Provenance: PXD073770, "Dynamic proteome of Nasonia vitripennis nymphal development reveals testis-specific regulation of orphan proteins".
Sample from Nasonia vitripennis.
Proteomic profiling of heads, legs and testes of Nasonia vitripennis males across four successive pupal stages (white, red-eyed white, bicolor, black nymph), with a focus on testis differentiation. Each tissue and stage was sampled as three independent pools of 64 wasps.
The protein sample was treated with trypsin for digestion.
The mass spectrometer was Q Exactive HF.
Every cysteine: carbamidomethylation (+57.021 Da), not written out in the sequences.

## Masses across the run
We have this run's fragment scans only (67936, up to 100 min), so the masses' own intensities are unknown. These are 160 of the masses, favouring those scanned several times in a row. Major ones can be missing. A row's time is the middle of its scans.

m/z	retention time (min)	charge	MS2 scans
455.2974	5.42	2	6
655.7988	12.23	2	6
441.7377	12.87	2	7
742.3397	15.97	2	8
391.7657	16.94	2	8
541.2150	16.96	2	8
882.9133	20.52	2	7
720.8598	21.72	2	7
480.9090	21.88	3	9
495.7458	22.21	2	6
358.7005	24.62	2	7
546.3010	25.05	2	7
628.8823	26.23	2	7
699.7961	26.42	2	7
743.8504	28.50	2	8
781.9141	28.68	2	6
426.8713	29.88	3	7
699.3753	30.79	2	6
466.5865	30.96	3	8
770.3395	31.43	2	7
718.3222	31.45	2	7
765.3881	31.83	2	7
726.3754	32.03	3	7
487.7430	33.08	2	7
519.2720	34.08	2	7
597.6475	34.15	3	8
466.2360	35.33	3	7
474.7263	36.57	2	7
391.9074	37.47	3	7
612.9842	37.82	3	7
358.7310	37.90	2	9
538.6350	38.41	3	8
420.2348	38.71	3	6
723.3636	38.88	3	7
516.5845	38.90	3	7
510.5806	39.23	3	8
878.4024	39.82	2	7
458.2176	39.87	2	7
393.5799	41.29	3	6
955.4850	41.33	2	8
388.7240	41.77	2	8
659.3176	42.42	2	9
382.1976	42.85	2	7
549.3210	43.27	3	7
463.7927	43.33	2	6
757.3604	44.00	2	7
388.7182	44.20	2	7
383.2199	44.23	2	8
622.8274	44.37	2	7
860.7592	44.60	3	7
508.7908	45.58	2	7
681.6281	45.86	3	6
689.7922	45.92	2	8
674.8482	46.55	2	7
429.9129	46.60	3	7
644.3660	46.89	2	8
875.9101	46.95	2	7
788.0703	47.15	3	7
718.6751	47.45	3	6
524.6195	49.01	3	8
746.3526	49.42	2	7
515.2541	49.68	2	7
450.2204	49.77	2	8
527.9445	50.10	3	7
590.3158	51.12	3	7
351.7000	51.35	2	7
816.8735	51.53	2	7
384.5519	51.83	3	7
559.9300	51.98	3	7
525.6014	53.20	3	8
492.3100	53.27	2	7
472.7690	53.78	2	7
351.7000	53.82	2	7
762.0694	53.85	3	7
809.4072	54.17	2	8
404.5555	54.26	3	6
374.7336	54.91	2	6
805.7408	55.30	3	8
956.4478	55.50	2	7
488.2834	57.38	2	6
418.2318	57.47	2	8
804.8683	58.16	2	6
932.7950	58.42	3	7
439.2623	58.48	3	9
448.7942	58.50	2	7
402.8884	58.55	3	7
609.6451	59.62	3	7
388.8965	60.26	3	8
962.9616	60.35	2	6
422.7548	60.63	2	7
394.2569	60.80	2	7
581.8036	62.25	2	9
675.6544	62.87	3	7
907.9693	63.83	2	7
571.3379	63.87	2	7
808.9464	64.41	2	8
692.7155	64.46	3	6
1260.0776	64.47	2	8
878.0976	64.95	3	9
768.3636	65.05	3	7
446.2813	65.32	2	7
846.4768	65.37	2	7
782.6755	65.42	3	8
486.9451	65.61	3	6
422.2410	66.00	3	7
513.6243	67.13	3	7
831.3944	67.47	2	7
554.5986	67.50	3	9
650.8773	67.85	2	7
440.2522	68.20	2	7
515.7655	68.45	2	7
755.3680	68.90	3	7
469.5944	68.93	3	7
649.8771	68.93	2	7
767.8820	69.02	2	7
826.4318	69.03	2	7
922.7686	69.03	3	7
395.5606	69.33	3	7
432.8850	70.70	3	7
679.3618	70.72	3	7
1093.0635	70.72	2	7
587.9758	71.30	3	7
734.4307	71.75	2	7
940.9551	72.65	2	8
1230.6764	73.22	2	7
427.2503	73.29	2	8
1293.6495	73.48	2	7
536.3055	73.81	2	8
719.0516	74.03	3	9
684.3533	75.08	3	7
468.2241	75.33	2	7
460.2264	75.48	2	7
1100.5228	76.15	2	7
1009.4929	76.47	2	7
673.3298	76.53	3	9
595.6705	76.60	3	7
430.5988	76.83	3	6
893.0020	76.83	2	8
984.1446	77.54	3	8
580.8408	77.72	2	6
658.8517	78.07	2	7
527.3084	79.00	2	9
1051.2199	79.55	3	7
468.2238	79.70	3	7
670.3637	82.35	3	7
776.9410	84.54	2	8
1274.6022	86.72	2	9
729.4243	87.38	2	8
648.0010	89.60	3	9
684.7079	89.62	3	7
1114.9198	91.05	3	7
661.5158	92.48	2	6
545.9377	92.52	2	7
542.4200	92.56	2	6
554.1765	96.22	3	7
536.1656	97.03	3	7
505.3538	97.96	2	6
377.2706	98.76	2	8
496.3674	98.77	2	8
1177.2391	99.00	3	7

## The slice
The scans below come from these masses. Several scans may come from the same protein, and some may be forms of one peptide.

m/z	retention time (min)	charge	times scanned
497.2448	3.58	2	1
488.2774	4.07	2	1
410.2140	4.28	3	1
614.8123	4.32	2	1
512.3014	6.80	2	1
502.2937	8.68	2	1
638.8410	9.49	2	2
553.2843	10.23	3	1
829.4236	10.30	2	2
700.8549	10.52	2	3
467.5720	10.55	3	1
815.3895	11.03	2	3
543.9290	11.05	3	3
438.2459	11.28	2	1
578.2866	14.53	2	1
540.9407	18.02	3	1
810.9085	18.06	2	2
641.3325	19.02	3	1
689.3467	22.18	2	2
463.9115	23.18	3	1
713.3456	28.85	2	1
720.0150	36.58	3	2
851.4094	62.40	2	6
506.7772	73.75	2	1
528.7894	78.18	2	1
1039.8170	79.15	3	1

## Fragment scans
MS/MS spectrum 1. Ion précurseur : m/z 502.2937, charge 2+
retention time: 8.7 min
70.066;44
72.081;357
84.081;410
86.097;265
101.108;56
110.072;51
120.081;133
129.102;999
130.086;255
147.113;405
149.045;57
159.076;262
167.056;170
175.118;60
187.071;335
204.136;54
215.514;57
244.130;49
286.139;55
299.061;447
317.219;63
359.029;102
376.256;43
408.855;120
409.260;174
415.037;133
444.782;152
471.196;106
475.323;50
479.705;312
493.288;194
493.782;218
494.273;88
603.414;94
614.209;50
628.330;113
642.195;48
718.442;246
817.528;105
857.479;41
What it could be:
1. DAVDKVTKK (confidence 99%)
Source protein: Ankyrin-2-like (A0A7M7Q4M8)
Peaks accounted for: 129.102 [y1-H2O], 84.081 [imm. K-NH3], 147.113 [y1], 72.081 [imm. V], 187.071 [b2], 159.076 [a2], 130.086 [y1-NH3], 718.442 [y6], 493.782 [prec-NH3++], 493.288 [prec-H2O++], 409.260 [y7++], 444.782 [y8++], 628.330 [b6], 603.414 [y5], 101.108 [imm. K], 286.139 [b3], 475.323 [y4], 244.130 [int. DK], 376.256 [y3], 857.479 [b8]

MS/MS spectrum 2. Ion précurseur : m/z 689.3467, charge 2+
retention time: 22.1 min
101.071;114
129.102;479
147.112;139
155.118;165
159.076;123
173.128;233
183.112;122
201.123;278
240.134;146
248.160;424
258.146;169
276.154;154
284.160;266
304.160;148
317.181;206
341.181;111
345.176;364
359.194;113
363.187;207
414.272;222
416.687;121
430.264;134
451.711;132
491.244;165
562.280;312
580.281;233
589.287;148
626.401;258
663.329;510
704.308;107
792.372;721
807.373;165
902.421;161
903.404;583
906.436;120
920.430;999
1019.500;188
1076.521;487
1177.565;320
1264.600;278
What it could be:
1. ISTGVQETAQDTK (confidence 99%)
Source protein: Ankyrin-2-like (A0A7M7Q4M8)
Peaks accounted for: 920.430 [y8], 792.372 [y7], 903.404 [y8-NH3], 663.329 [y6], 1076.521 [y10], 129.102 [y1-H2O], 248.160 [y2], 345.176 [y3-H2O], 1177.565 [y11], 562.280 [y5], 201.123 [b2], 1264.600 [y12], 284.160 [b3-H2O], 173.128 [a2], 580.281 [y11-H2O++], 363.187 [y3], 1019.500 [y9], 258.146 [int. TGV], 491.244 [y4], 902.421 [y8-H2O], 589.287 [y11++], 240.134 [int. TGV-H2O], 147.112 [y1], 451.711 [y8-H2O++], 159.076 [int. TG], 183.112 [b2-H2O], 101.071 [imm. Q], 359.194 [b4], 341.181 [b4-H2O]

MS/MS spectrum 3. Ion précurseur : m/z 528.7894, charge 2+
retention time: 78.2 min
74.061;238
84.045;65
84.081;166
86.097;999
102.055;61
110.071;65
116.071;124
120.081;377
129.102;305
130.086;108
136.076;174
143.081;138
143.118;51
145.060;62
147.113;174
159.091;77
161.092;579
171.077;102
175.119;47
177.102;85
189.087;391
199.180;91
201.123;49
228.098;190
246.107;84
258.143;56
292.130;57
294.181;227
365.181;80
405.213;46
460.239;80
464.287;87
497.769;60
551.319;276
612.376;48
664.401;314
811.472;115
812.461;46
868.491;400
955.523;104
What it could be:
1. TSGFLSGIFK (confidence 99%)
Source protein: Ankyrin-2-like (A0A7M7Q4M8)
Peaks accounted for: 86.097 [imm. L/I], 161.092 [a2], 868.491 [y8], 189.087 [b2], 120.081 [imm. F], 664.401 [y6], 129.102 [y1-H2O], 551.319 [y5], 74.061 [a1], 294.181 [y2], 228.098 [b3-H2O], 147.113 [y1], 84.081 [imm. K-NH3], 811.472 [y7], 130.086 [y1-NH3], 955.523 [y9], 171.077 [b2-H2O], 464.287 [y4], 246.107 [b3], 145.060 [int. SG], 292.130 [int. SGF], 258.143 [int. LSG], 201.123 [int. LS], 405.213 [int. SGFL]

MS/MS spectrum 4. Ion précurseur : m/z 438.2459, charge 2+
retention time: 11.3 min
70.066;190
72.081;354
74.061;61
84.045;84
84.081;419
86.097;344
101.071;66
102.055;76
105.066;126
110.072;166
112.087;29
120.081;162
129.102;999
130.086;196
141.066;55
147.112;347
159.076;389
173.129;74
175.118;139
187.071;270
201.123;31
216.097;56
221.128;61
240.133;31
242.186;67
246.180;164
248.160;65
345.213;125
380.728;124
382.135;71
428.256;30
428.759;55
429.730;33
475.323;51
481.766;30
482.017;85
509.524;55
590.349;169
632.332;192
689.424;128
Against scan 1, the neutral mass is about 128.10 Da lighter. Recurring here: scan 1's b2 and y1. Moved by the same mass, divided by the ion's charge: scan 1's y3 to 248.160 (y2 here), y5 to 475.323 (y4 here), y6 to 590.349 (y5 here), y7++ to 345.213 (y6++ here), y8++ to 380.728 (y7++ here).
What it could be:
1. DAVDKVTK (confidence 99%)
Source protein: Ankyrin-2-like (A0A7M7Q4M8)
Peaks accounted for: 129.102 [y1-H2O], 84.081 [imm. K-NH3], 159.076 [a2], 72.081 [imm. V], 147.112 [y1], 187.071 [b2], 130.086 [y1-NH3], 590.349 [y5], 689.424 [y6], 345.213 [y6++], 380.728 [y7++], 248.160 [y2], 74.061 [imm. T], 475.323 [y4], 429.730 [prec-NH3++]

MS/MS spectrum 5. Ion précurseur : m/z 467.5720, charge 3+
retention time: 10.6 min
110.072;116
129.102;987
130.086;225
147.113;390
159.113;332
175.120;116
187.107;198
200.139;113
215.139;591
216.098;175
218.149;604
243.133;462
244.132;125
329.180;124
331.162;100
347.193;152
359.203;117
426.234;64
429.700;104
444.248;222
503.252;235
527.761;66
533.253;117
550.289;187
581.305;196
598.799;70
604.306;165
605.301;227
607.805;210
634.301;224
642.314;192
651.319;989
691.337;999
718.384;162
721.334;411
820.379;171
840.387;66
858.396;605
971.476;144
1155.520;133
What it could be:
1. VSDKIHSTADEAK (confidence 99%)
Source protein: Ankyrin-2-like (A0A7M7Q4M8)
Peaks accounted for: 651.319 [y12++], 129.102 [y1-H2O], 858.396 [y8], 218.149 [y2], 721.334 [y7], 147.113 [y1], 159.113 [a2], 130.086 [y1-NH3], 634.301 [y6], 444.248 [int. SDKI], 607.805 [y11++], 187.107 [b2], 642.314 [y12-H2O++], 550.289 [y10++], 347.193 [y3], 971.476 [y9], 329.180 [y3-H2O], 533.253 [y5], 110.072 [imm. H], 200.139 [y2-H2O], 429.700 [y8++], 331.162 [int. SDK], 598.799 [y11-H2O++], 527.761 [b10++], 840.387 [y8-H2O]
Likely also present: LESTGSPSR [z=2] - 175.120 [y1], 243.133 [b2], 359.203 [y3], 503.252 [y5], 604.306 [y6], 691.337 [y7], 820.379 [y8]

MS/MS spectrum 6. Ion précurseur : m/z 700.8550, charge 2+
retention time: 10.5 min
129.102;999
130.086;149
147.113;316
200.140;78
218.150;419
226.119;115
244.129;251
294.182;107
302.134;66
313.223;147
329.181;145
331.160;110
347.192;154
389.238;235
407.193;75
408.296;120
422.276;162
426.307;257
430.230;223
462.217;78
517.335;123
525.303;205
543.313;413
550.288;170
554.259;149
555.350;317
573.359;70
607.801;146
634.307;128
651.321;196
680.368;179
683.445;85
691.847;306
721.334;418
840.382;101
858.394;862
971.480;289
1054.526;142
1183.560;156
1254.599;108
The same neutral mass as scan 5, in a different charge state and at about the same time. Recurring here: scan 5's y3, y6, y7, y8, y9, y10++, y11++ and y12++.
What it could be:
1. VSDKIHSTADEAK (confidence 99%)
Source protein: Ankyrin-2-like (A0A7M7Q4M8)
Peaks accounted for: 129.102 [y1-H2O], 858.394 [y8], 218.150 [y2], 721.334 [y7], 543.313 [b5], 147.113 [y1], 691.847 [prec-H2O++], 971.480 [y9], 244.129 [int. DK], 430.230 [b4], 525.303 [b5-H2O], 651.321 [y12++], 680.368 [b6], 550.288 [y10++], 1183.560 [b11], 347.192 [y3], 130.086 [y1-NH3], 607.801 [y11++], 329.181 [y3-H2O], 1054.526 [b10], 634.307 [y6], 331.160 [int. SDK], 1254.599 [b12], 840.382 [y8-H2O], 462.217 [y4], 200.140 [y2-H2O], 302.134 [b3]

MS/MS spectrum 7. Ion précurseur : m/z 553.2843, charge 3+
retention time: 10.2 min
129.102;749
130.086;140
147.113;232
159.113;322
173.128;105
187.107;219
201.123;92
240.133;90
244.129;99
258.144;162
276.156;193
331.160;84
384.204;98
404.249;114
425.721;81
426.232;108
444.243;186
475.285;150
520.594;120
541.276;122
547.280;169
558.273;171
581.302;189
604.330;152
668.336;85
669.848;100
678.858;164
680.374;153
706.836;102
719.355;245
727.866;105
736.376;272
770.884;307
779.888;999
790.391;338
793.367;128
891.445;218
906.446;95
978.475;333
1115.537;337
Against scan 6, the neutral mass is about 257.14 Da heavier. Recurring here: scan 6's b6 and y1. Moved by the same mass: that scan's y2 to 475.285 (y4 here), y3 to 604.330 (y5 here), y4 to 719.355 (y6 here), y6 to 891.445 (y8 here), y7 to 978.475 (y9 here).
What it could be:
1. VSDKIHSTADEAKEK (confidence 99%)
Source protein: Ankyrin-2-like (A0A7M7Q4M8)
Peaks accounted for: 779.888 [y14++], 129.102 [y1-H2O], 790.391 [y7], 1115.537 [y10], 978.475 [y9], 159.113 [a2], 770.884 [y14-H2O++], 736.376 [y13++], 719.355 [y6], 147.113 [y1], 187.107 [b2], 891.445 [y8], 276.156 [y2], 444.243 [int. SDKI], 558.273 [y10++], 547.280 [prec-H2O+++], 678.858 [y12++], 258.144 [y2-H2O], 680.374 [b6], 604.330 [y5], 475.285 [y4], 130.086 [y1-NH3], 404.249 [y3], 727.866 [y13-NH3++], 669.848 [y12-H2O++], 244.129 [int. DK], 384.204 [b7++], 331.160 [int. SDK], 425.721 [b8-H2O++]

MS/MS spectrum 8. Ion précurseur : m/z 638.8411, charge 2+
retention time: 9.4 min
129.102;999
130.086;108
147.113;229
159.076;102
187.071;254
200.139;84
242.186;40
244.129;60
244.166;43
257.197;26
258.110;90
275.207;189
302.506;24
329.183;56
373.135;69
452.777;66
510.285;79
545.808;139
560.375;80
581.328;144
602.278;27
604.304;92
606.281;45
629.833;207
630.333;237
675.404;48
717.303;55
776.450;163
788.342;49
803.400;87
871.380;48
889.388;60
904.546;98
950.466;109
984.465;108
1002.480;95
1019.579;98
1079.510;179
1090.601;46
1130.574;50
What it could be:
1. DAADKTDATIKK (confidence 99%)
Source protein: Ankyrin-2-like (A0A7M7Q4M8)
Peaks accounted for: 129.102 [y1-H2O], 187.071 [b2], 630.333 [prec-NH3++], 147.113 [y1], 629.833 [prec-H2O++], 275.207 [y2], 776.450 [y7], 581.328 [y11++], 545.808 [y10++], 984.465 [b10-H2O], 130.086 [y1-NH3], 159.076 [a2], 904.546 [y8], 1019.579 [y9], 1002.480 [b10], 258.110 [b3], 560.375 [y5], 510.285 [y9++], 373.135 [b4], 452.777 [y8++], 889.388 [b9], 244.129 [int. DK], 717.303 [b7], 1130.574 [b11], 788.342 [b8], 675.404 [y6], 871.380 [b9-H2O], 1090.601 [y10], 242.186 [int. IK], 602.278 [b6], 257.197 [y2-H2O]

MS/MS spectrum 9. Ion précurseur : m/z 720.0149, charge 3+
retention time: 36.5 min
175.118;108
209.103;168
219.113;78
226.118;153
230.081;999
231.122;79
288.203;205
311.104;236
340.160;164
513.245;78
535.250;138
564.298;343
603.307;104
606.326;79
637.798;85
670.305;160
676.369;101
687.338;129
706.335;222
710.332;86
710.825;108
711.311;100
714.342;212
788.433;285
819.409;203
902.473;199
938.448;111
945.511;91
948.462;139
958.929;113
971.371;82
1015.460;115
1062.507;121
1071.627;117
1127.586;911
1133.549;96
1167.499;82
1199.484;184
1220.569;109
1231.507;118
What it could be:
1. KIDDEISHSANEISDQTQK (confidence 90%)
Source protein: Ankyrin-2-like (A0A7M7Q4M8)
Peaks accounted for: 706.335 [y6], 714.342 [prec-NH3+++], 819.409 [y7], 670.305 [b12++], 948.462 [y8], 1062.507 [y9], 1015.460 [y18++], 958.929 [y17++], 938.448 [b8], 1220.569 [y11], 1133.549 [y10], 513.245 [b9++]

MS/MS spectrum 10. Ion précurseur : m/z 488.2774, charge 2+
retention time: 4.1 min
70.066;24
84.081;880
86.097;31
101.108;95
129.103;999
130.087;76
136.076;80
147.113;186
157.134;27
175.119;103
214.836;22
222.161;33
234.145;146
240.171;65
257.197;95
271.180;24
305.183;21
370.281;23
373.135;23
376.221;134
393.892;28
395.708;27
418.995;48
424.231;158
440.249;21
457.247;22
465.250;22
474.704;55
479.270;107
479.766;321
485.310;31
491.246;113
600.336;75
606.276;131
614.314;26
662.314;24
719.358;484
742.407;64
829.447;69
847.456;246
What it could be:
1. KKLDDAASK (confidence 99%)
Source protein: Ankyrin-2-like (A0A7M7Q4M8)
Peaks accounted for: 129.103 [y1-H2O], 84.081 [imm. K-NH3], 719.358 [y7], 479.766 [prec-NH3++], 847.456 [y8], 147.113 [y1], 424.231 [y8++], 234.145 [y2], 376.221 [y4], 606.276 [y6], 491.246 [y5], 479.270 [prec-H2O++], 101.108 [a1], 257.197 [b2], 130.087 [y1-NH3], 600.336 [b5], 829.447 [b8], 240.171 [b2-NH3], 742.407 [b7], 485.310 [b4], 86.097 [imm. L/I], 370.281 [b3], 373.135 [int. DDAA], 305.183 [y3]

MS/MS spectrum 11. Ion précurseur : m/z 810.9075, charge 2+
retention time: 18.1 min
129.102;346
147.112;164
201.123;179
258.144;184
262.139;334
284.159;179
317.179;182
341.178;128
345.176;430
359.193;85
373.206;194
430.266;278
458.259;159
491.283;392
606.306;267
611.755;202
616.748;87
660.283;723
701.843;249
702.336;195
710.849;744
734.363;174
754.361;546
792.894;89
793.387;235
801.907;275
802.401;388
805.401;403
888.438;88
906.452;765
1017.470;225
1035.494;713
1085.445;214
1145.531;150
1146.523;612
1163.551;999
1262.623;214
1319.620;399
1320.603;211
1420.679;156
Compared with scan 2, this peptide measures about 243.12 Da heavier. The peaks in common include scan 2's b2, b4 and y1. Shifted by that mass: scan 2's y2 to 491.283 (y4 here), y3 to 606.306 (y5 here), y4 to 734.363 (y6 here), y5 to 805.401 (y7 here), y6 to 906.452 (y8 here).
What it could be:
1. ISTGVQETAQDTKDK (confidence 99%)
Source protein: Ankyrin-2-like (A0A7M7Q4M8)
Peaks accounted for: 1163.551 [y10], 906.452 [y8], 710.849 [y13++], 1035.494 [y9], 1146.523 [y10-NH3], 754.361 [y14++], 345.176 [int. DTK], 805.401 [y7], 1319.620 [y12], 491.283 [y4], 802.401 [prec-NH3++], 129.102 [y1-H2O], 262.139 [y2], 430.266 [a5], 801.907 [prec-H2O++], 606.306 [y5], 701.843 [y13-H2O++], 1017.470 [y9-H2O], 1262.623 [y11], 702.336 [y13-NH3++], 373.206 [y3-NH3], 258.144 [int. TGV], 201.123 [b2], 284.159 [b3-H2O], 734.363 [y6], 147.112 [y1], 458.259 [b5], 1420.679 [y13], 1145.531 [y10-H2O], 341.178 [b4-H2O], 888.438 [y8-H2O], 359.193 [b4]

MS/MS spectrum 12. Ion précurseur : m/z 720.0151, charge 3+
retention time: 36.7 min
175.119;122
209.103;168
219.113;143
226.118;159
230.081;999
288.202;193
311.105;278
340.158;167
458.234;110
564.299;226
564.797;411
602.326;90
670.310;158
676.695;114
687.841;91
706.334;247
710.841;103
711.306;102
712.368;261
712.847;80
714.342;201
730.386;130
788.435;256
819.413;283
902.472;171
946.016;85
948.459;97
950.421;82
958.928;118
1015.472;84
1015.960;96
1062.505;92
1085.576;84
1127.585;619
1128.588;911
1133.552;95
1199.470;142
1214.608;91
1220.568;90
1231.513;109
The same precursor as scan 9 and at about the same time. The peaks in common include scan 9's y6, y7, y8, y9, y10, y11, y17++ and y18++.
What it could be:
1. KIDDEISHSANEISDQTQK (confidence 90%)
Source protein: Ankyrin-2-like (A0A7M7Q4M8)
Peaks accounted for: 819.413 [y7], 706.334 [y6], 714.342 [prec-NH3+++], 670.310 [b12++], 958.928 [y17++], 948.459 [y8], 1133.552 [y10], 1062.505 [y9], 1220.568 [y11], 1015.472 [y18++], 950.421 [y17-NH3++]

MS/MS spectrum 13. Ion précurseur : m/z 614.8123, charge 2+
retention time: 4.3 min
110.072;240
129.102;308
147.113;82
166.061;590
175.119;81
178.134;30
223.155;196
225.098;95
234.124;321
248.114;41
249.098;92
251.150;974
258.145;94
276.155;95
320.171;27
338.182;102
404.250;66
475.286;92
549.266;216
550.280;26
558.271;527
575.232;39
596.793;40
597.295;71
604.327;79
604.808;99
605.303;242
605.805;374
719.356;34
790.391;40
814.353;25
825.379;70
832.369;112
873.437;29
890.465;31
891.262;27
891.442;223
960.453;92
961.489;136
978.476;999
Against scan 7, the neutral mass is about 429.22 Da lighter. Recurring here: scan 7's y3, y4, y5, y6, y7, y8, y9 and y10++. Shifted by that mass: that scan's b6 to 251.150 (b2 here).
What it could be:
1. IHSTADEAKEK (confidence 99%)
Source protein: Ankyrin-2-like (A0A7M7Q4M8)
Peaks accounted for: 978.476 [y9], 251.150 [b2], 558.271 [y10++], 605.805 [prec-H2O++], 129.102 [y1-H2O], 110.072 [imm. H], 891.442 [y8], 549.266 [y10-H2O++], 223.155 [a2], 338.182 [b3], 276.155 [y2], 225.098 [int. HS], 258.145 [y2-H2O], 960.453 [y9-H2O], 475.286 [y4], 147.113 [y1], 604.327 [y5], 825.379 [b8], 404.250 [y3], 790.391 [y7], 719.356 [y6], 873.437 [y8-H2O], 320.171 [b3-H2O]

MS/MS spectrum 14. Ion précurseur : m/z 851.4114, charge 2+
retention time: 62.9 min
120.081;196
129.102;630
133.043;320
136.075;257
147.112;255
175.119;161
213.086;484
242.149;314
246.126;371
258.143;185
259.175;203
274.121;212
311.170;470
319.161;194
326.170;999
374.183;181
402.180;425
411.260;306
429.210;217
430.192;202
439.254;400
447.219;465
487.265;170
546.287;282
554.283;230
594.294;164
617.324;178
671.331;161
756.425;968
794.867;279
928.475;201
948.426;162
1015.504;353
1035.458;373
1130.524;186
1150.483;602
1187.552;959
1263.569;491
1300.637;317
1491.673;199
What it could be:
1. IPDILDSTDDNVEQK (confidence 99%)
Source protein: Ankyrin-2-like (A0A7M7Q4M8)
Peaks accounted for: 326.170 [b3], 129.102 [y1-H2O], 1150.483 [y10], 1263.569 [y11], 439.254 [b4], 1035.458 [y9], 411.260 [a4], 794.867 [y14++], 147.112 [y1], 554.283 [int. PDILD], 1491.673 [y13], 258.143 [y2-NH3], 617.324 [y5], 948.426 [y8]
Likely also present: AGLCIGDSGDPLVQDGK [z=2] - 242.149 [b3], 319.161 [y3], 402.180 [b4], 447.219 [y4], 546.287 [y5], 756.425 [y7], 928.475 [y9], 1015.504 [y10], 1130.524 [y11], 1187.552 [y12], 1300.637 [y13]

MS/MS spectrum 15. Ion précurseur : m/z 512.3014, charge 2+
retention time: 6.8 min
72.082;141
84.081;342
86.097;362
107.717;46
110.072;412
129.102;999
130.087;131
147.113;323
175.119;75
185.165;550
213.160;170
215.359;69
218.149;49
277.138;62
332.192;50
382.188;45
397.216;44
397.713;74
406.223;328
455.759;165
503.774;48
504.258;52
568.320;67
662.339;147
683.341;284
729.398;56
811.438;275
What it could be:
1. LVKDVHNAK (confidence 99%)
Source protein: Ankyrin-2-like (A0A7M7Q4M8)
Peaks accounted for: 129.102 [y1-H2O], 185.165 [a2], 110.072 [imm. H], 86.097 [imm. L/I], 84.081 [imm. K-NH3], 406.223 [y7++], 147.113 [y1], 683.341 [y6], 811.438 [y7], 213.160 [b2], 455.759 [y8++], 72.082 [imm. V], 130.087 [y1-NH3], 397.713 [y7-NH3++], 568.320 [y5], 332.192 [y3], 218.149 [y2], 397.216 [y7-H2O++]

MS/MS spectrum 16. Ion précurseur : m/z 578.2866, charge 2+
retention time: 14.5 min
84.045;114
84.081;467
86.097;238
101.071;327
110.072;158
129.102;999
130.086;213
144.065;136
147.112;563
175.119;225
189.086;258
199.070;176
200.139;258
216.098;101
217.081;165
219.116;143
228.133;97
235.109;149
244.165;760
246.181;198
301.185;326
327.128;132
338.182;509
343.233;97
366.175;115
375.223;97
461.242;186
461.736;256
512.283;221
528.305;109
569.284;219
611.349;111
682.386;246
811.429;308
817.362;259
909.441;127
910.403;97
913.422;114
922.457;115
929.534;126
What it could be:
1. DTQEAVHEVK (confidence 99%)
Source protein: Ankyrin-2-like (A0A7M7Q4M8)
Peaks accounted for: 129.102 [y1-H2O], 147.112 [y1], 84.081 [imm. K-NH3], 101.071 [imm. Q], 811.429 [y7], 189.086 [a2], 461.736 [y8-NH3++], 682.386 [y6], 512.283 [y4], 569.284 [prec-H2O++], 130.086 [y1-NH3], 246.181 [y2], 461.242 [y8-H2O++], 199.070 [b2-H2O], 217.081 [b2], 110.072 [imm. H], 327.128 [b3-H2O], 366.175 [int. VHE], 922.457 [y8-NH3], 84.045 [imm. E-H2O], 611.349 [y5], 375.223 [y3]

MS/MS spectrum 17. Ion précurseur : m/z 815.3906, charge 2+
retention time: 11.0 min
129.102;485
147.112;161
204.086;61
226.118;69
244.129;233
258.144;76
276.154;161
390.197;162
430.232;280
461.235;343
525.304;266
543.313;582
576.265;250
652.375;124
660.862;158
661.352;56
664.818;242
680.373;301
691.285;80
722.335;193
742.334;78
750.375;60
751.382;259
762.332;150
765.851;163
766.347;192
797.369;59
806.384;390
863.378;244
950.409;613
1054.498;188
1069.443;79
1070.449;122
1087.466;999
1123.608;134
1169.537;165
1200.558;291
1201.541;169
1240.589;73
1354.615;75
What it could be:
1. VSDKIHSTADDANEK (confidence 99%)
Source protein: Ankyrin-2-like (A0A7M7Q4M8)
Peaks accounted for: 1087.466 [y10], 950.409 [y9], 543.313 [b5], 129.102 [y1-H2O], 806.384 [prec-H2O++], 461.235 [y4], 680.373 [b6], 1200.558 [y11], 430.232 [b4], 525.304 [b5-H2O], 576.265 [y5], 863.378 [y8], 664.818 [y12++], 244.129 [int. DK], 722.335 [y13++], 766.347 [y14++ iso1], 1054.498 [b10], 1169.537 [b11], 765.851 [y14++], 390.197 [y3], 147.112 [y1], 276.154 [y2], 762.332 [y7], 652.375 [a6], 1070.449 [y10-NH3], 691.285 [y6], 1069.443 [y10-H2O], 742.334 [b14++], 258.144 [y2-H2O], 1354.615 [b13], 1240.589 [b12], 750.375 [b7-NH3]

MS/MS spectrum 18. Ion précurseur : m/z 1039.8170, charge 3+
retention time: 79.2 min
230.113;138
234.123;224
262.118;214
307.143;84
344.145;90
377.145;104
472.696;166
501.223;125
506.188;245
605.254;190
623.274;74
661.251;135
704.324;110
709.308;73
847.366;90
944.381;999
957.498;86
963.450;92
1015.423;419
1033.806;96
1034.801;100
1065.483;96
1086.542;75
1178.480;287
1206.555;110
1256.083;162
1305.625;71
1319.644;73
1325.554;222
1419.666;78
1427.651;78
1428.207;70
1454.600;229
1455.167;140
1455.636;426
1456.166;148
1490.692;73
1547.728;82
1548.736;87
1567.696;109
What it could be:
1. HAADEVVDEVKEFAEETKQDALEEEEK (confidence 60%)
Source protein: Ankyrin-2-like (A0A7M7Q4M8), if the peptide is right
Peaks accounted for: 1455.167 [y25++], 704.324 [b7-H2O], 1065.483 [b10], 1033.806 [prec-H2O+++], 1419.666 [y24++], 623.274 [b6], 1319.644 [y11], 1490.692 [y26++]

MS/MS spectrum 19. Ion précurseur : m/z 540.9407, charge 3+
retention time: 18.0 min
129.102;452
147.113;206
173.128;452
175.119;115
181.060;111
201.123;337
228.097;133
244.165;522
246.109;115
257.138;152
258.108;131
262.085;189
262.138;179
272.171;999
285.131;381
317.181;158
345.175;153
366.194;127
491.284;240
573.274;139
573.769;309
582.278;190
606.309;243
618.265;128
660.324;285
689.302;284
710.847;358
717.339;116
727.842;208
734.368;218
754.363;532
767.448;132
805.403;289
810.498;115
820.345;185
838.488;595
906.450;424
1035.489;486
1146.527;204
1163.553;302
The same neutral mass as scan 11, in a different charge state and at about the same time. The peaks in common include scan 11's y5, y6, y7, y8, y9, y10, y13++ and y14++.
What it could be:
1. ISTGVQETAQDTKDK (confidence 99%)
Source protein: Ankyrin-2-like (A0A7M7Q4M8)
Peaks accounted for: 754.363 [y14++], 1035.489 [y9], 129.102 [y1-H2O], 173.128 [a2], 906.450 [y8], 710.847 [y13++], 201.123 [b2], 573.769 [y10-NH3++], 1163.553 [y10], 805.403 [y7], 660.324 [y12++], 606.309 [y5], 491.284 [y4], 734.368 [y6], 147.113 [y1], 1146.527 [y10-NH3], 582.278 [y10++], 262.138 [y2], 345.175 [int. DTK], 573.274 [y10-H2O++], 228.097 [int. STG-H2O], 258.108 [int. QE], 717.339 [y6-NH3], 246.109 [int. STG]

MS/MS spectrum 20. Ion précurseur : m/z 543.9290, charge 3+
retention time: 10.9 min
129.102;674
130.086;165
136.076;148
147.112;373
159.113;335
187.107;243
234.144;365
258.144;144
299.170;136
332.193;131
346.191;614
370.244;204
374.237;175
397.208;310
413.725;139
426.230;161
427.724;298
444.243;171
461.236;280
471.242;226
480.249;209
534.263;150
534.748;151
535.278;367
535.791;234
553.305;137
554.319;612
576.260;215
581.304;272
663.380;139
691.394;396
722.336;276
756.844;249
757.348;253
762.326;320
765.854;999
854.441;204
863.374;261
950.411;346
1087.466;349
Same neutral mass as scan 17, at another charge and at about the same time. Recurring here: that scan's y4, y5, y7, y8, y9, y10, y13++ and y14++.
What it could be:
1. VSDKIHSTADDANEK (confidence 99%)
Source protein: Ankyrin-2-like (A0A7M7Q4M8)
Peaks accounted for: 765.854 [y14++], 129.102 [y1-H2O], 147.112 [y1], 1087.466 [y10], 950.411 [y9], 159.113 [a2], 762.326 [y7], 461.236 [y4], 722.336 [y13++], 863.374 [y8], 757.348 [y14-NH3++], 756.844 [y14-H2O++], 187.107 [b2], 576.260 [y5], 444.243 [int. SDKI], 130.086 [y1-NH3], 258.144 [y2-H2O]
Likely also present: RIFHHYSK [z=2] - 234.144 [y2], 397.208 [y3], 534.263 [y4], 554.319 [b4], 854.441 [b6]

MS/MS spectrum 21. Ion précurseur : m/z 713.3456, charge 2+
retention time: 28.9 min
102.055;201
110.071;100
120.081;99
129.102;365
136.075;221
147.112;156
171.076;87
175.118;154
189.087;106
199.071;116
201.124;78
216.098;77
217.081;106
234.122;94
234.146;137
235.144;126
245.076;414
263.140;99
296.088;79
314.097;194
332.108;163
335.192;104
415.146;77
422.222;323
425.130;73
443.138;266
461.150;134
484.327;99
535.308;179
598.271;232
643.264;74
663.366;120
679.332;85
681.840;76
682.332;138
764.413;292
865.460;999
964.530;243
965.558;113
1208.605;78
What it could be:
1. ESDEVTTQISTSK selected as M+1 (confidence 99%)
Source protein: Ankyrin-2-like (A0A7M7Q4M8)
Peaks accounted for: 865.460 [y8], 245.076 [int. DE], 129.102 [y1-H2O], 422.222 [y4], 764.413 [y7], 443.138 [b4-H2O], 964.530 [y9], 102.055 [a1], 314.097 [b3-H2O], 535.308 [y5], 332.108 [b3], 147.112 [y1], 234.146 [y2], 461.150 [b4], 663.366 [y6], 199.071 [b2-H2O], 189.087 [a2], 217.081 [b2], 335.192 [y3], 1208.605 [y11], 201.124 [int. VT]

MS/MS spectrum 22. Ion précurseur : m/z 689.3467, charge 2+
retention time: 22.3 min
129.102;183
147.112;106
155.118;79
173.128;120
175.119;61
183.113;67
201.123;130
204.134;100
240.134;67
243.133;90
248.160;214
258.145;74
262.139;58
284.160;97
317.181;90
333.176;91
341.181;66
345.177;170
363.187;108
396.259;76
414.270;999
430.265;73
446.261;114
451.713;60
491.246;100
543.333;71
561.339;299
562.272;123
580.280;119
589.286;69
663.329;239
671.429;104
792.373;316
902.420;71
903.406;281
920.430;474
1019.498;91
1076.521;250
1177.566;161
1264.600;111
The same precursor as scan 2 and at about the same time. Recurring here: scan 2's y6, y7, y8, y9, y10, y11, y11++ and y12.
What it could be:
1. ISTGVQETAQDTK (confidence 99%)
Source protein: Ankyrin-2-like (A0A7M7Q4M8)
Peaks accounted for: 920.430 [y8], 792.373 [y7], 903.406 [y8-NH3], 1076.521 [y10], 663.329 [y6], 248.160 [y2], 129.102 [y1-H2O], 345.177 [y3-H2O], 1177.566 [y11], 201.123 [b2], 173.128 [a2], 580.280 [y11-H2O++], 1264.600 [y12], 363.187 [y3], 147.112 [y1], 491.246 [y4], 284.160 [b3-H2O], 1019.498 [y9], 258.145 [int. TGV], 902.420 [y8-H2O], 589.286 [y11++], 183.113 [b2-H2O], 240.134 [int. TGV-H2O], 341.181 [b4-H2O], 451.713 [y8-H2O++]

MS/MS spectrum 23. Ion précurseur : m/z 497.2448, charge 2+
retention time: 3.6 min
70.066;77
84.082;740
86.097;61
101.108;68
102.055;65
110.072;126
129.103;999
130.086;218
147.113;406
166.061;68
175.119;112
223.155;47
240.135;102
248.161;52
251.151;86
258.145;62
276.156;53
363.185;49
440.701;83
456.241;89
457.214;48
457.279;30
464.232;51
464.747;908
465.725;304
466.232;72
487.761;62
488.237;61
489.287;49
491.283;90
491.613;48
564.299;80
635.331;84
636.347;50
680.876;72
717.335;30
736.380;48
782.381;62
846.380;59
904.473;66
What it could be:
1. IHDGAHDTK (confidence 70%)
2. RM(ox)PQTSEK selected as M+1 (confidence 15%)
More than one peptide fits the precursor and some of the fragments.
Source protein: Ankyrin-2-like (A0A7M7Q4M8), if the peptide is right
Peaks accounted for, taking the likeliest candidate: 129.103 [y1-H2O], 84.082 [imm. K-NH3], 147.113 [y1], 130.086 [y1-NH3], 110.072 [imm. H], 251.151 [b2], 440.701 [y8++], 101.108 [imm. K], 86.097 [imm. L/I], 488.237 [prec-H2O++], 248.161 [y2], 363.185 [y3], 223.155 [a2]

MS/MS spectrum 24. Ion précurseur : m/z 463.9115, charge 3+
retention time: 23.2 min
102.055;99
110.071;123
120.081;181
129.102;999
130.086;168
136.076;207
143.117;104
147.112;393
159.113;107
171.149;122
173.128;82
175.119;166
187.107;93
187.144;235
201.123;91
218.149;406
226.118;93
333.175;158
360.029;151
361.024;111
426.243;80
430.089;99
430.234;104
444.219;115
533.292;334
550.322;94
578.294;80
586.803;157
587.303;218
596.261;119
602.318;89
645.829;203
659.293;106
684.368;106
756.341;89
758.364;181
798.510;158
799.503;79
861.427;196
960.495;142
What it could be:
1. VSDKVNDVTVDAK (confidence 99%)
Source protein: Ankyrin-2-like (A0A7M7Q4M8)
Peaks accounted for: 129.102 [y1-H2O], 218.149 [y2], 147.112 [y1], 533.292 [y5], 645.829 [y12++], 861.427 [y8], 758.364 [b7], 130.086 [y1-NH3], 333.175 [y3], 960.495 [y9], 159.113 [a2], 430.234 [b4], 187.107 [b2], 201.123 [y2-NH3], 602.318 [y11++]

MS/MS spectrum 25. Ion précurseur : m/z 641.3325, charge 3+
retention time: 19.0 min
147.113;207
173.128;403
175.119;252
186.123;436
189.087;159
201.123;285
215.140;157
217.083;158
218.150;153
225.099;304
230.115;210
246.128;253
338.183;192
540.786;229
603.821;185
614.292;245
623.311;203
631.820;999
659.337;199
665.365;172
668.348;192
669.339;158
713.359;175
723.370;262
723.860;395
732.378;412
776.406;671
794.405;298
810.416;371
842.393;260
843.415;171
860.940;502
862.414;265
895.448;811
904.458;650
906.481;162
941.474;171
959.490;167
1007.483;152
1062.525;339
What it could be:
1. ISTGVQETAQDTKDKATK selected as M+1 (confidence 90%)
Source protein: Ankyrin-2-like (A0A7M7Q4M8)
Peaks accounted for: 895.448 [y17-H2O++], 904.458 [y17++], 860.940 [y16++], 732.378 [y13++], 173.128 [a2], 723.860 [y13-NH3++], 810.416 [y15++], 201.123 [b2], 723.370 [y13-H2O++], 147.113 [y1], 659.337 [y12-H2O++], 668.348 [y12++], 603.821 [y11++], 906.481 [y8], 189.087 [int. ST], 217.083 [int. DT]

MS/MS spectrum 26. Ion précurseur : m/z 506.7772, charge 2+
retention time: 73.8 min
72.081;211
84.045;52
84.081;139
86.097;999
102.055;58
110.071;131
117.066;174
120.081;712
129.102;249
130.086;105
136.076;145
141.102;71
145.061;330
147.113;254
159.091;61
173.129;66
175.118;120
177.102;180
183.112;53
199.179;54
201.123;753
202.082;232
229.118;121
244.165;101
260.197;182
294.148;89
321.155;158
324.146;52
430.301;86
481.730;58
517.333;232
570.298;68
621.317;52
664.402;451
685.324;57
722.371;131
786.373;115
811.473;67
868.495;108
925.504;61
What it could be:
1. SGGFFSGILK (confidence 99%)
Source protein: Ankyrin-2-like (A0A7M7Q4M8)
Peaks accounted for: 86.097 [imm. L/I], 120.081 [imm. F], 664.402 [y6], 145.061 [b2], 147.113 [y1], 129.102 [y1-H2O], 517.333 [y5], 202.082 [b3], 260.197 [y2], 117.066 [a2], 84.081 [imm. K-NH3], 868.495 [y8], 130.086 [y1-NH3], 430.301 [y4], 811.473 [y7], 925.504 [y9]

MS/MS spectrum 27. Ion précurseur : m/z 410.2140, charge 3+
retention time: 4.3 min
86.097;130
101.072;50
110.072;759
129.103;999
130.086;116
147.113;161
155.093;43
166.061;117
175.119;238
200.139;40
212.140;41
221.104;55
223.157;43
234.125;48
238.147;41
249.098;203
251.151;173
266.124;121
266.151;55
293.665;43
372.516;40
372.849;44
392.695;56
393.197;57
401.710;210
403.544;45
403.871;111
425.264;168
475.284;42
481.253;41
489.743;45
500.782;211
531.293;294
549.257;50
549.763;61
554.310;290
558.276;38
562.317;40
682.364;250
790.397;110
Same neutral mass as scan 13, in a different charge state and at about the same time. Recurring here: that scan's b2, y1, y4, y7 and y10++.
What it could be:
1. IHSTADEAKEK (confidence 90%)
Source protein: Ankyrin-2-like (A0A7M7Q4M8)
Peaks accounted for: 129.103 [y1-H2O], 110.072 [imm. H], 251.151 [b2], 147.113 [y1], 86.097 [imm. L/I], 130.086 [y1-NH3], 790.397 [y7], 549.763 [y10-NH3++], 489.743 [y9++], 372.849 [y10+++ iso1], 293.665 [y5-H2O++], 223.157 [a2], 475.284 [y4], 238.147 [y4++], 372.516 [y10+++], 558.276 [y10++]

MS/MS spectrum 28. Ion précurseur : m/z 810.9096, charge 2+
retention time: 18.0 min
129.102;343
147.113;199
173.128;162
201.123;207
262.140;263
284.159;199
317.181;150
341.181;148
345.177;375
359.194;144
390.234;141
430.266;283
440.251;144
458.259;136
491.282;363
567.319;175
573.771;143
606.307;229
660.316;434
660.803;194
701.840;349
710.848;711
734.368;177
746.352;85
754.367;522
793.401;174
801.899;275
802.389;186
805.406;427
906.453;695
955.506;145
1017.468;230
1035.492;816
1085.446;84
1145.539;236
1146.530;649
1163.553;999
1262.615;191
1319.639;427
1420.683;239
Same precursor as scan 11 and at about the same time. The peaks in common include scan 11's y8, y9, y10, y11, y12, y13, y13++ and y14++.
What it could be:
1. ISTGVQETAQDTKDK (confidence 99%)
Source protein: Ankyrin-2-like (A0A7M7Q4M8)
Peaks accounted for: 1163.553 [y10], 1035.492 [y9], 710.848 [y13++], 906.453 [y8], 1146.530 [y10-NH3], 754.367 [y14++], 660.316 [y12++], 805.406 [y7], 1319.639 [y12], 345.177 [int. DTK], 491.282 [y4], 701.840 [y13-H2O++], 129.102 [y1-H2O], 430.266 [a5], 801.899 [prec-H2O++], 262.140 [y2], 1420.683 [y13], 1145.539 [y10-H2O], 606.307 [y5], 201.123 [b2], 147.113 [y1], 284.159 [b3-H2O], 1262.615 [y11], 802.389 [prec-NH3++], 734.368 [y6], 173.128 [a2], 341.181 [b4-H2O], 359.194 [b4], 440.251 [b5-H2O], 573.771 [y10-NH3++], 390.234 [y3], 458.259 [b5]

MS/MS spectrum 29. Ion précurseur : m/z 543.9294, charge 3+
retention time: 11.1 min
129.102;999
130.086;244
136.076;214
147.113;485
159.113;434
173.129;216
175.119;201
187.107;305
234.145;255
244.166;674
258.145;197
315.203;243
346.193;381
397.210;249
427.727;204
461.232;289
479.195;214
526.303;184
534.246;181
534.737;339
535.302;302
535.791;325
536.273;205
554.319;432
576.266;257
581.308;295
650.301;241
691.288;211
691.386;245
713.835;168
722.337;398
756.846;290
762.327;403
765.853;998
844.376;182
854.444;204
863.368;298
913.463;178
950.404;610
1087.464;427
Same neutral mass as scan 17, at another charge and at about the same time. Recurring here: that scan's y5, y6, y7, y8, y9, y10, y13++ and y14++.
What it could be:
1. VSDKIHSTADDANEK (confidence 99%)
Source protein: Ankyrin-2-like (A0A7M7Q4M8)
Peaks accounted for: 129.102 [y1-H2O], 765.853 [y14++], 950.404 [y9], 147.113 [y1], 159.113 [a2], 1087.464 [y10], 762.327 [y7], 722.337 [y13++], 187.107 [b2], 863.368 [y8], 756.846 [y14-H2O++], 461.232 [y4], 576.266 [y5], 130.086 [y1-NH3], 691.288 [y6], 258.145 [y2-H2O]

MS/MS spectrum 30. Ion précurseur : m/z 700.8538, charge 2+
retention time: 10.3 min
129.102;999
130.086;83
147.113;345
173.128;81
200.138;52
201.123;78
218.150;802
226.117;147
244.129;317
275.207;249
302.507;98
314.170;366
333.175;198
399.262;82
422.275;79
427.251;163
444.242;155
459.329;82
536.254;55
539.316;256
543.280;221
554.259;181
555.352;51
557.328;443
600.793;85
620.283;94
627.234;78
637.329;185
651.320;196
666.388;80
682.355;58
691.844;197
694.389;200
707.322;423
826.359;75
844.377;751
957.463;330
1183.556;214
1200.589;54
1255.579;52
What it could be:
1. VTDKIHSTADDAK (confidence 99%)
Source protein: Ankyrin-2-like (A0A7M7Q4M8)
Peaks accounted for: 129.102 [y1-H2O], 218.150 [y2], 844.377 [y8], 557.328 [b5], 707.322 [y7], 147.113 [y1], 957.463 [y9], 244.129 [int. DK], 539.316 [b5-H2O], 543.280 [y10++], 1183.556 [b11], 694.389 [b6], 333.175 [y3], 691.844 [prec-H2O++], 651.320 [y12++], 444.242 [b4], 620.283 [y6], 600.793 [y11++], 130.086 [y1-NH3], 173.128 [a2], 666.388 [a6], 201.123 [b2], 826.359 [y8-H2O], 1200.589 [y11], 200.138 [y2-H2O]

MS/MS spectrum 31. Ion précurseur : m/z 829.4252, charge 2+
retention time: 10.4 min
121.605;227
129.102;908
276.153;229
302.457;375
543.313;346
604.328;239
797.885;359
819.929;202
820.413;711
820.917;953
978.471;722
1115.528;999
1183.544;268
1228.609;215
The same neutral mass as scan 7, at another charge and at about the same time. The peaks in common include that scan's y2, y5, y9 and y10.
What it could be:
1. VSDKIHSTADEAKEK (confidence 90%)
Source protein: Ankyrin-2-like (A0A7M7Q4M8)
Peaks accounted for: 1115.528 [y10], 820.917 [prec-NH3++], 129.102 [y1-H2O], 978.471 [y9], 820.413 [prec-H2O++], 543.313 [b5], 1183.544 [b11], 604.328 [y5], 276.153 [y2], 1228.609 [y11]

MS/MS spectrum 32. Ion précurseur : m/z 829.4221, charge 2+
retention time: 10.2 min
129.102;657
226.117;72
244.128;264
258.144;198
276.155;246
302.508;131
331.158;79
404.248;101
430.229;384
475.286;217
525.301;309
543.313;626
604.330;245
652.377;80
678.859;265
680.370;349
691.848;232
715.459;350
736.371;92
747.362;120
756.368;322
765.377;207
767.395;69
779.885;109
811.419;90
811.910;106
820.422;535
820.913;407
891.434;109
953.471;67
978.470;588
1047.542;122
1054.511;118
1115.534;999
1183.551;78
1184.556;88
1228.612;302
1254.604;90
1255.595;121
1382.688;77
The same neutral mass as scan 7, at another charge and at about the same time. Recurring here: scan 7's y4, y5, y8, y9, y10, y12++, y13++ and y14++.
What it could be:
1. VSDKIHSTADEAKEK (confidence 99%)
Source protein: Ankyrin-2-like (A0A7M7Q4M8)
Peaks accounted for: 1115.534 [y10], 129.102 [y1-H2O], 543.313 [b5], 978.470 [y9], 820.422 [prec-H2O++], 820.913 [prec-NH3++], 430.229 [b4], 680.370 [b6], 756.368 [b14++], 525.301 [b5-H2O], 1228.612 [y11], 678.859 [y12++], 244.128 [int. DK], 276.155 [y2], 604.330 [y5], 691.848 [b13++], 475.286 [y4], 258.144 [y2-H2O], 747.362 [b14-H2O++], 1054.511 [b10], 891.434 [y8], 779.885 [y14++], 404.248 [y3], 736.371 [y13++], 1254.604 [b12], 1184.556 [b11 iso1], 652.377 [a6], 331.158 [int. SDK], 1183.551 [b11], 1382.688 [b13], 767.395 [b7]

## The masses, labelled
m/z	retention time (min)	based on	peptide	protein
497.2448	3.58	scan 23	IHDGAHDTK (uncertain)	Ankyrin-2-like (A0A7M7Q4M8), if the peptide is right
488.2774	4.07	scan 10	KKLDDAASK	Ankyrin-2-like (A0A7M7Q4M8)
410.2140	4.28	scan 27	IHSTADEAKEK	Ankyrin-2-like (A0A7M7Q4M8)
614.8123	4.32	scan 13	IHSTADEAKEK	Ankyrin-2-like (A0A7M7Q4M8)
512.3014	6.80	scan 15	LVKDVHNAK	Ankyrin-2-like (A0A7M7Q4M8)
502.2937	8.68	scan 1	DAVDKVTKK	Ankyrin-2-like (A0A7M7Q4M8)
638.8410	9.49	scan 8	DAADKTDATIKK	Ankyrin-2-like (A0A7M7Q4M8)
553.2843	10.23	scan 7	VSDKIHSTADEAKEK	Ankyrin-2-like (A0A7M7Q4M8)
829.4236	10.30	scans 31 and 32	VSDKIHSTADEAKEK	Ankyrin-2-like (A0A7M7Q4M8)
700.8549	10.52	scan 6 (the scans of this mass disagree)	VSDKIHSTADEAK	Ankyrin-2-like (A0A7M7Q4M8)
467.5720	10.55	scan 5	VSDKIHSTADEAK	Ankyrin-2-like (A0A7M7Q4M8)
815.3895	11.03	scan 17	VSDKIHSTADDANEK	Ankyrin-2-like (A0A7M7Q4M8)
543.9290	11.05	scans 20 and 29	VSDKIHSTADDANEK	Ankyrin-2-like (A0A7M7Q4M8)
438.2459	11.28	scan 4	DAVDKVTK	Ankyrin-2-like (A0A7M7Q4M8)
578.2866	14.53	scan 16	DTQEAVHEVK	Ankyrin-2-like (A0A7M7Q4M8)
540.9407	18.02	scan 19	ISTGVQETAQDTKDK	Ankyrin-2-like (A0A7M7Q4M8)
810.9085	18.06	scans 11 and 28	ISTGVQETAQDTKDK	Ankyrin-2-like (A0A7M7Q4M8)
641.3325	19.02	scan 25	ISTGVQETAQDTKDKATK selected as M+1	Ankyrin-2-like (A0A7M7Q4M8)
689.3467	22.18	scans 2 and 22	ISTGVQETAQDTK	Ankyrin-2-like (A0A7M7Q4M8)
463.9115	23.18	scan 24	VSDKVNDVTVDAK	Ankyrin-2-like (A0A7M7Q4M8)
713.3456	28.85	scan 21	ESDEVTTQISTSK selected as M+1	Ankyrin-2-like (A0A7M7Q4M8)
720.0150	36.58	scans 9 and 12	KIDDEISHSANEISDQTQK	Ankyrin-2-like (A0A7M7Q4M8)
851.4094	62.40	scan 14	IPDILDSTDDNVEQK	Ankyrin-2-like (A0A7M7Q4M8)
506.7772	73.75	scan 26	SGGFFSGILK	Ankyrin-2-like (A0A7M7Q4M8)
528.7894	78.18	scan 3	TSGFLSGIFK	Ankyrin-2-like (A0A7M7Q4M8)
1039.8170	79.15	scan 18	HAADEVVDEVKEFAEETKQDALEEEEK (uncertain)	Ankyrin-2-like (A0A7M7Q4M8), if the peptide is right

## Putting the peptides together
- Scans 1, 2, 3, 4, 5, 6, 7, 8, 9, 10, 11, 12, 13, 14, 15, 16, 17, 19, 20, 21, 22, 24, 25, 26, 27, 28, 29, 30, 31 and 32: 20 peptides of Ankyrin-2-like (A0A7M7Q4M8). These scans cover residues 2729-2743, 2758-2775, 2864-2876, 3012-3020, 3138-3147, 3203-3215, 3268-3277, 3302-3311, 3557-3571, 3626-3634, 3647-3665, 3756-3777, 3904-3918 and 3954-3965 of its 7638 residues. Scans 18 and 23 may belong here too.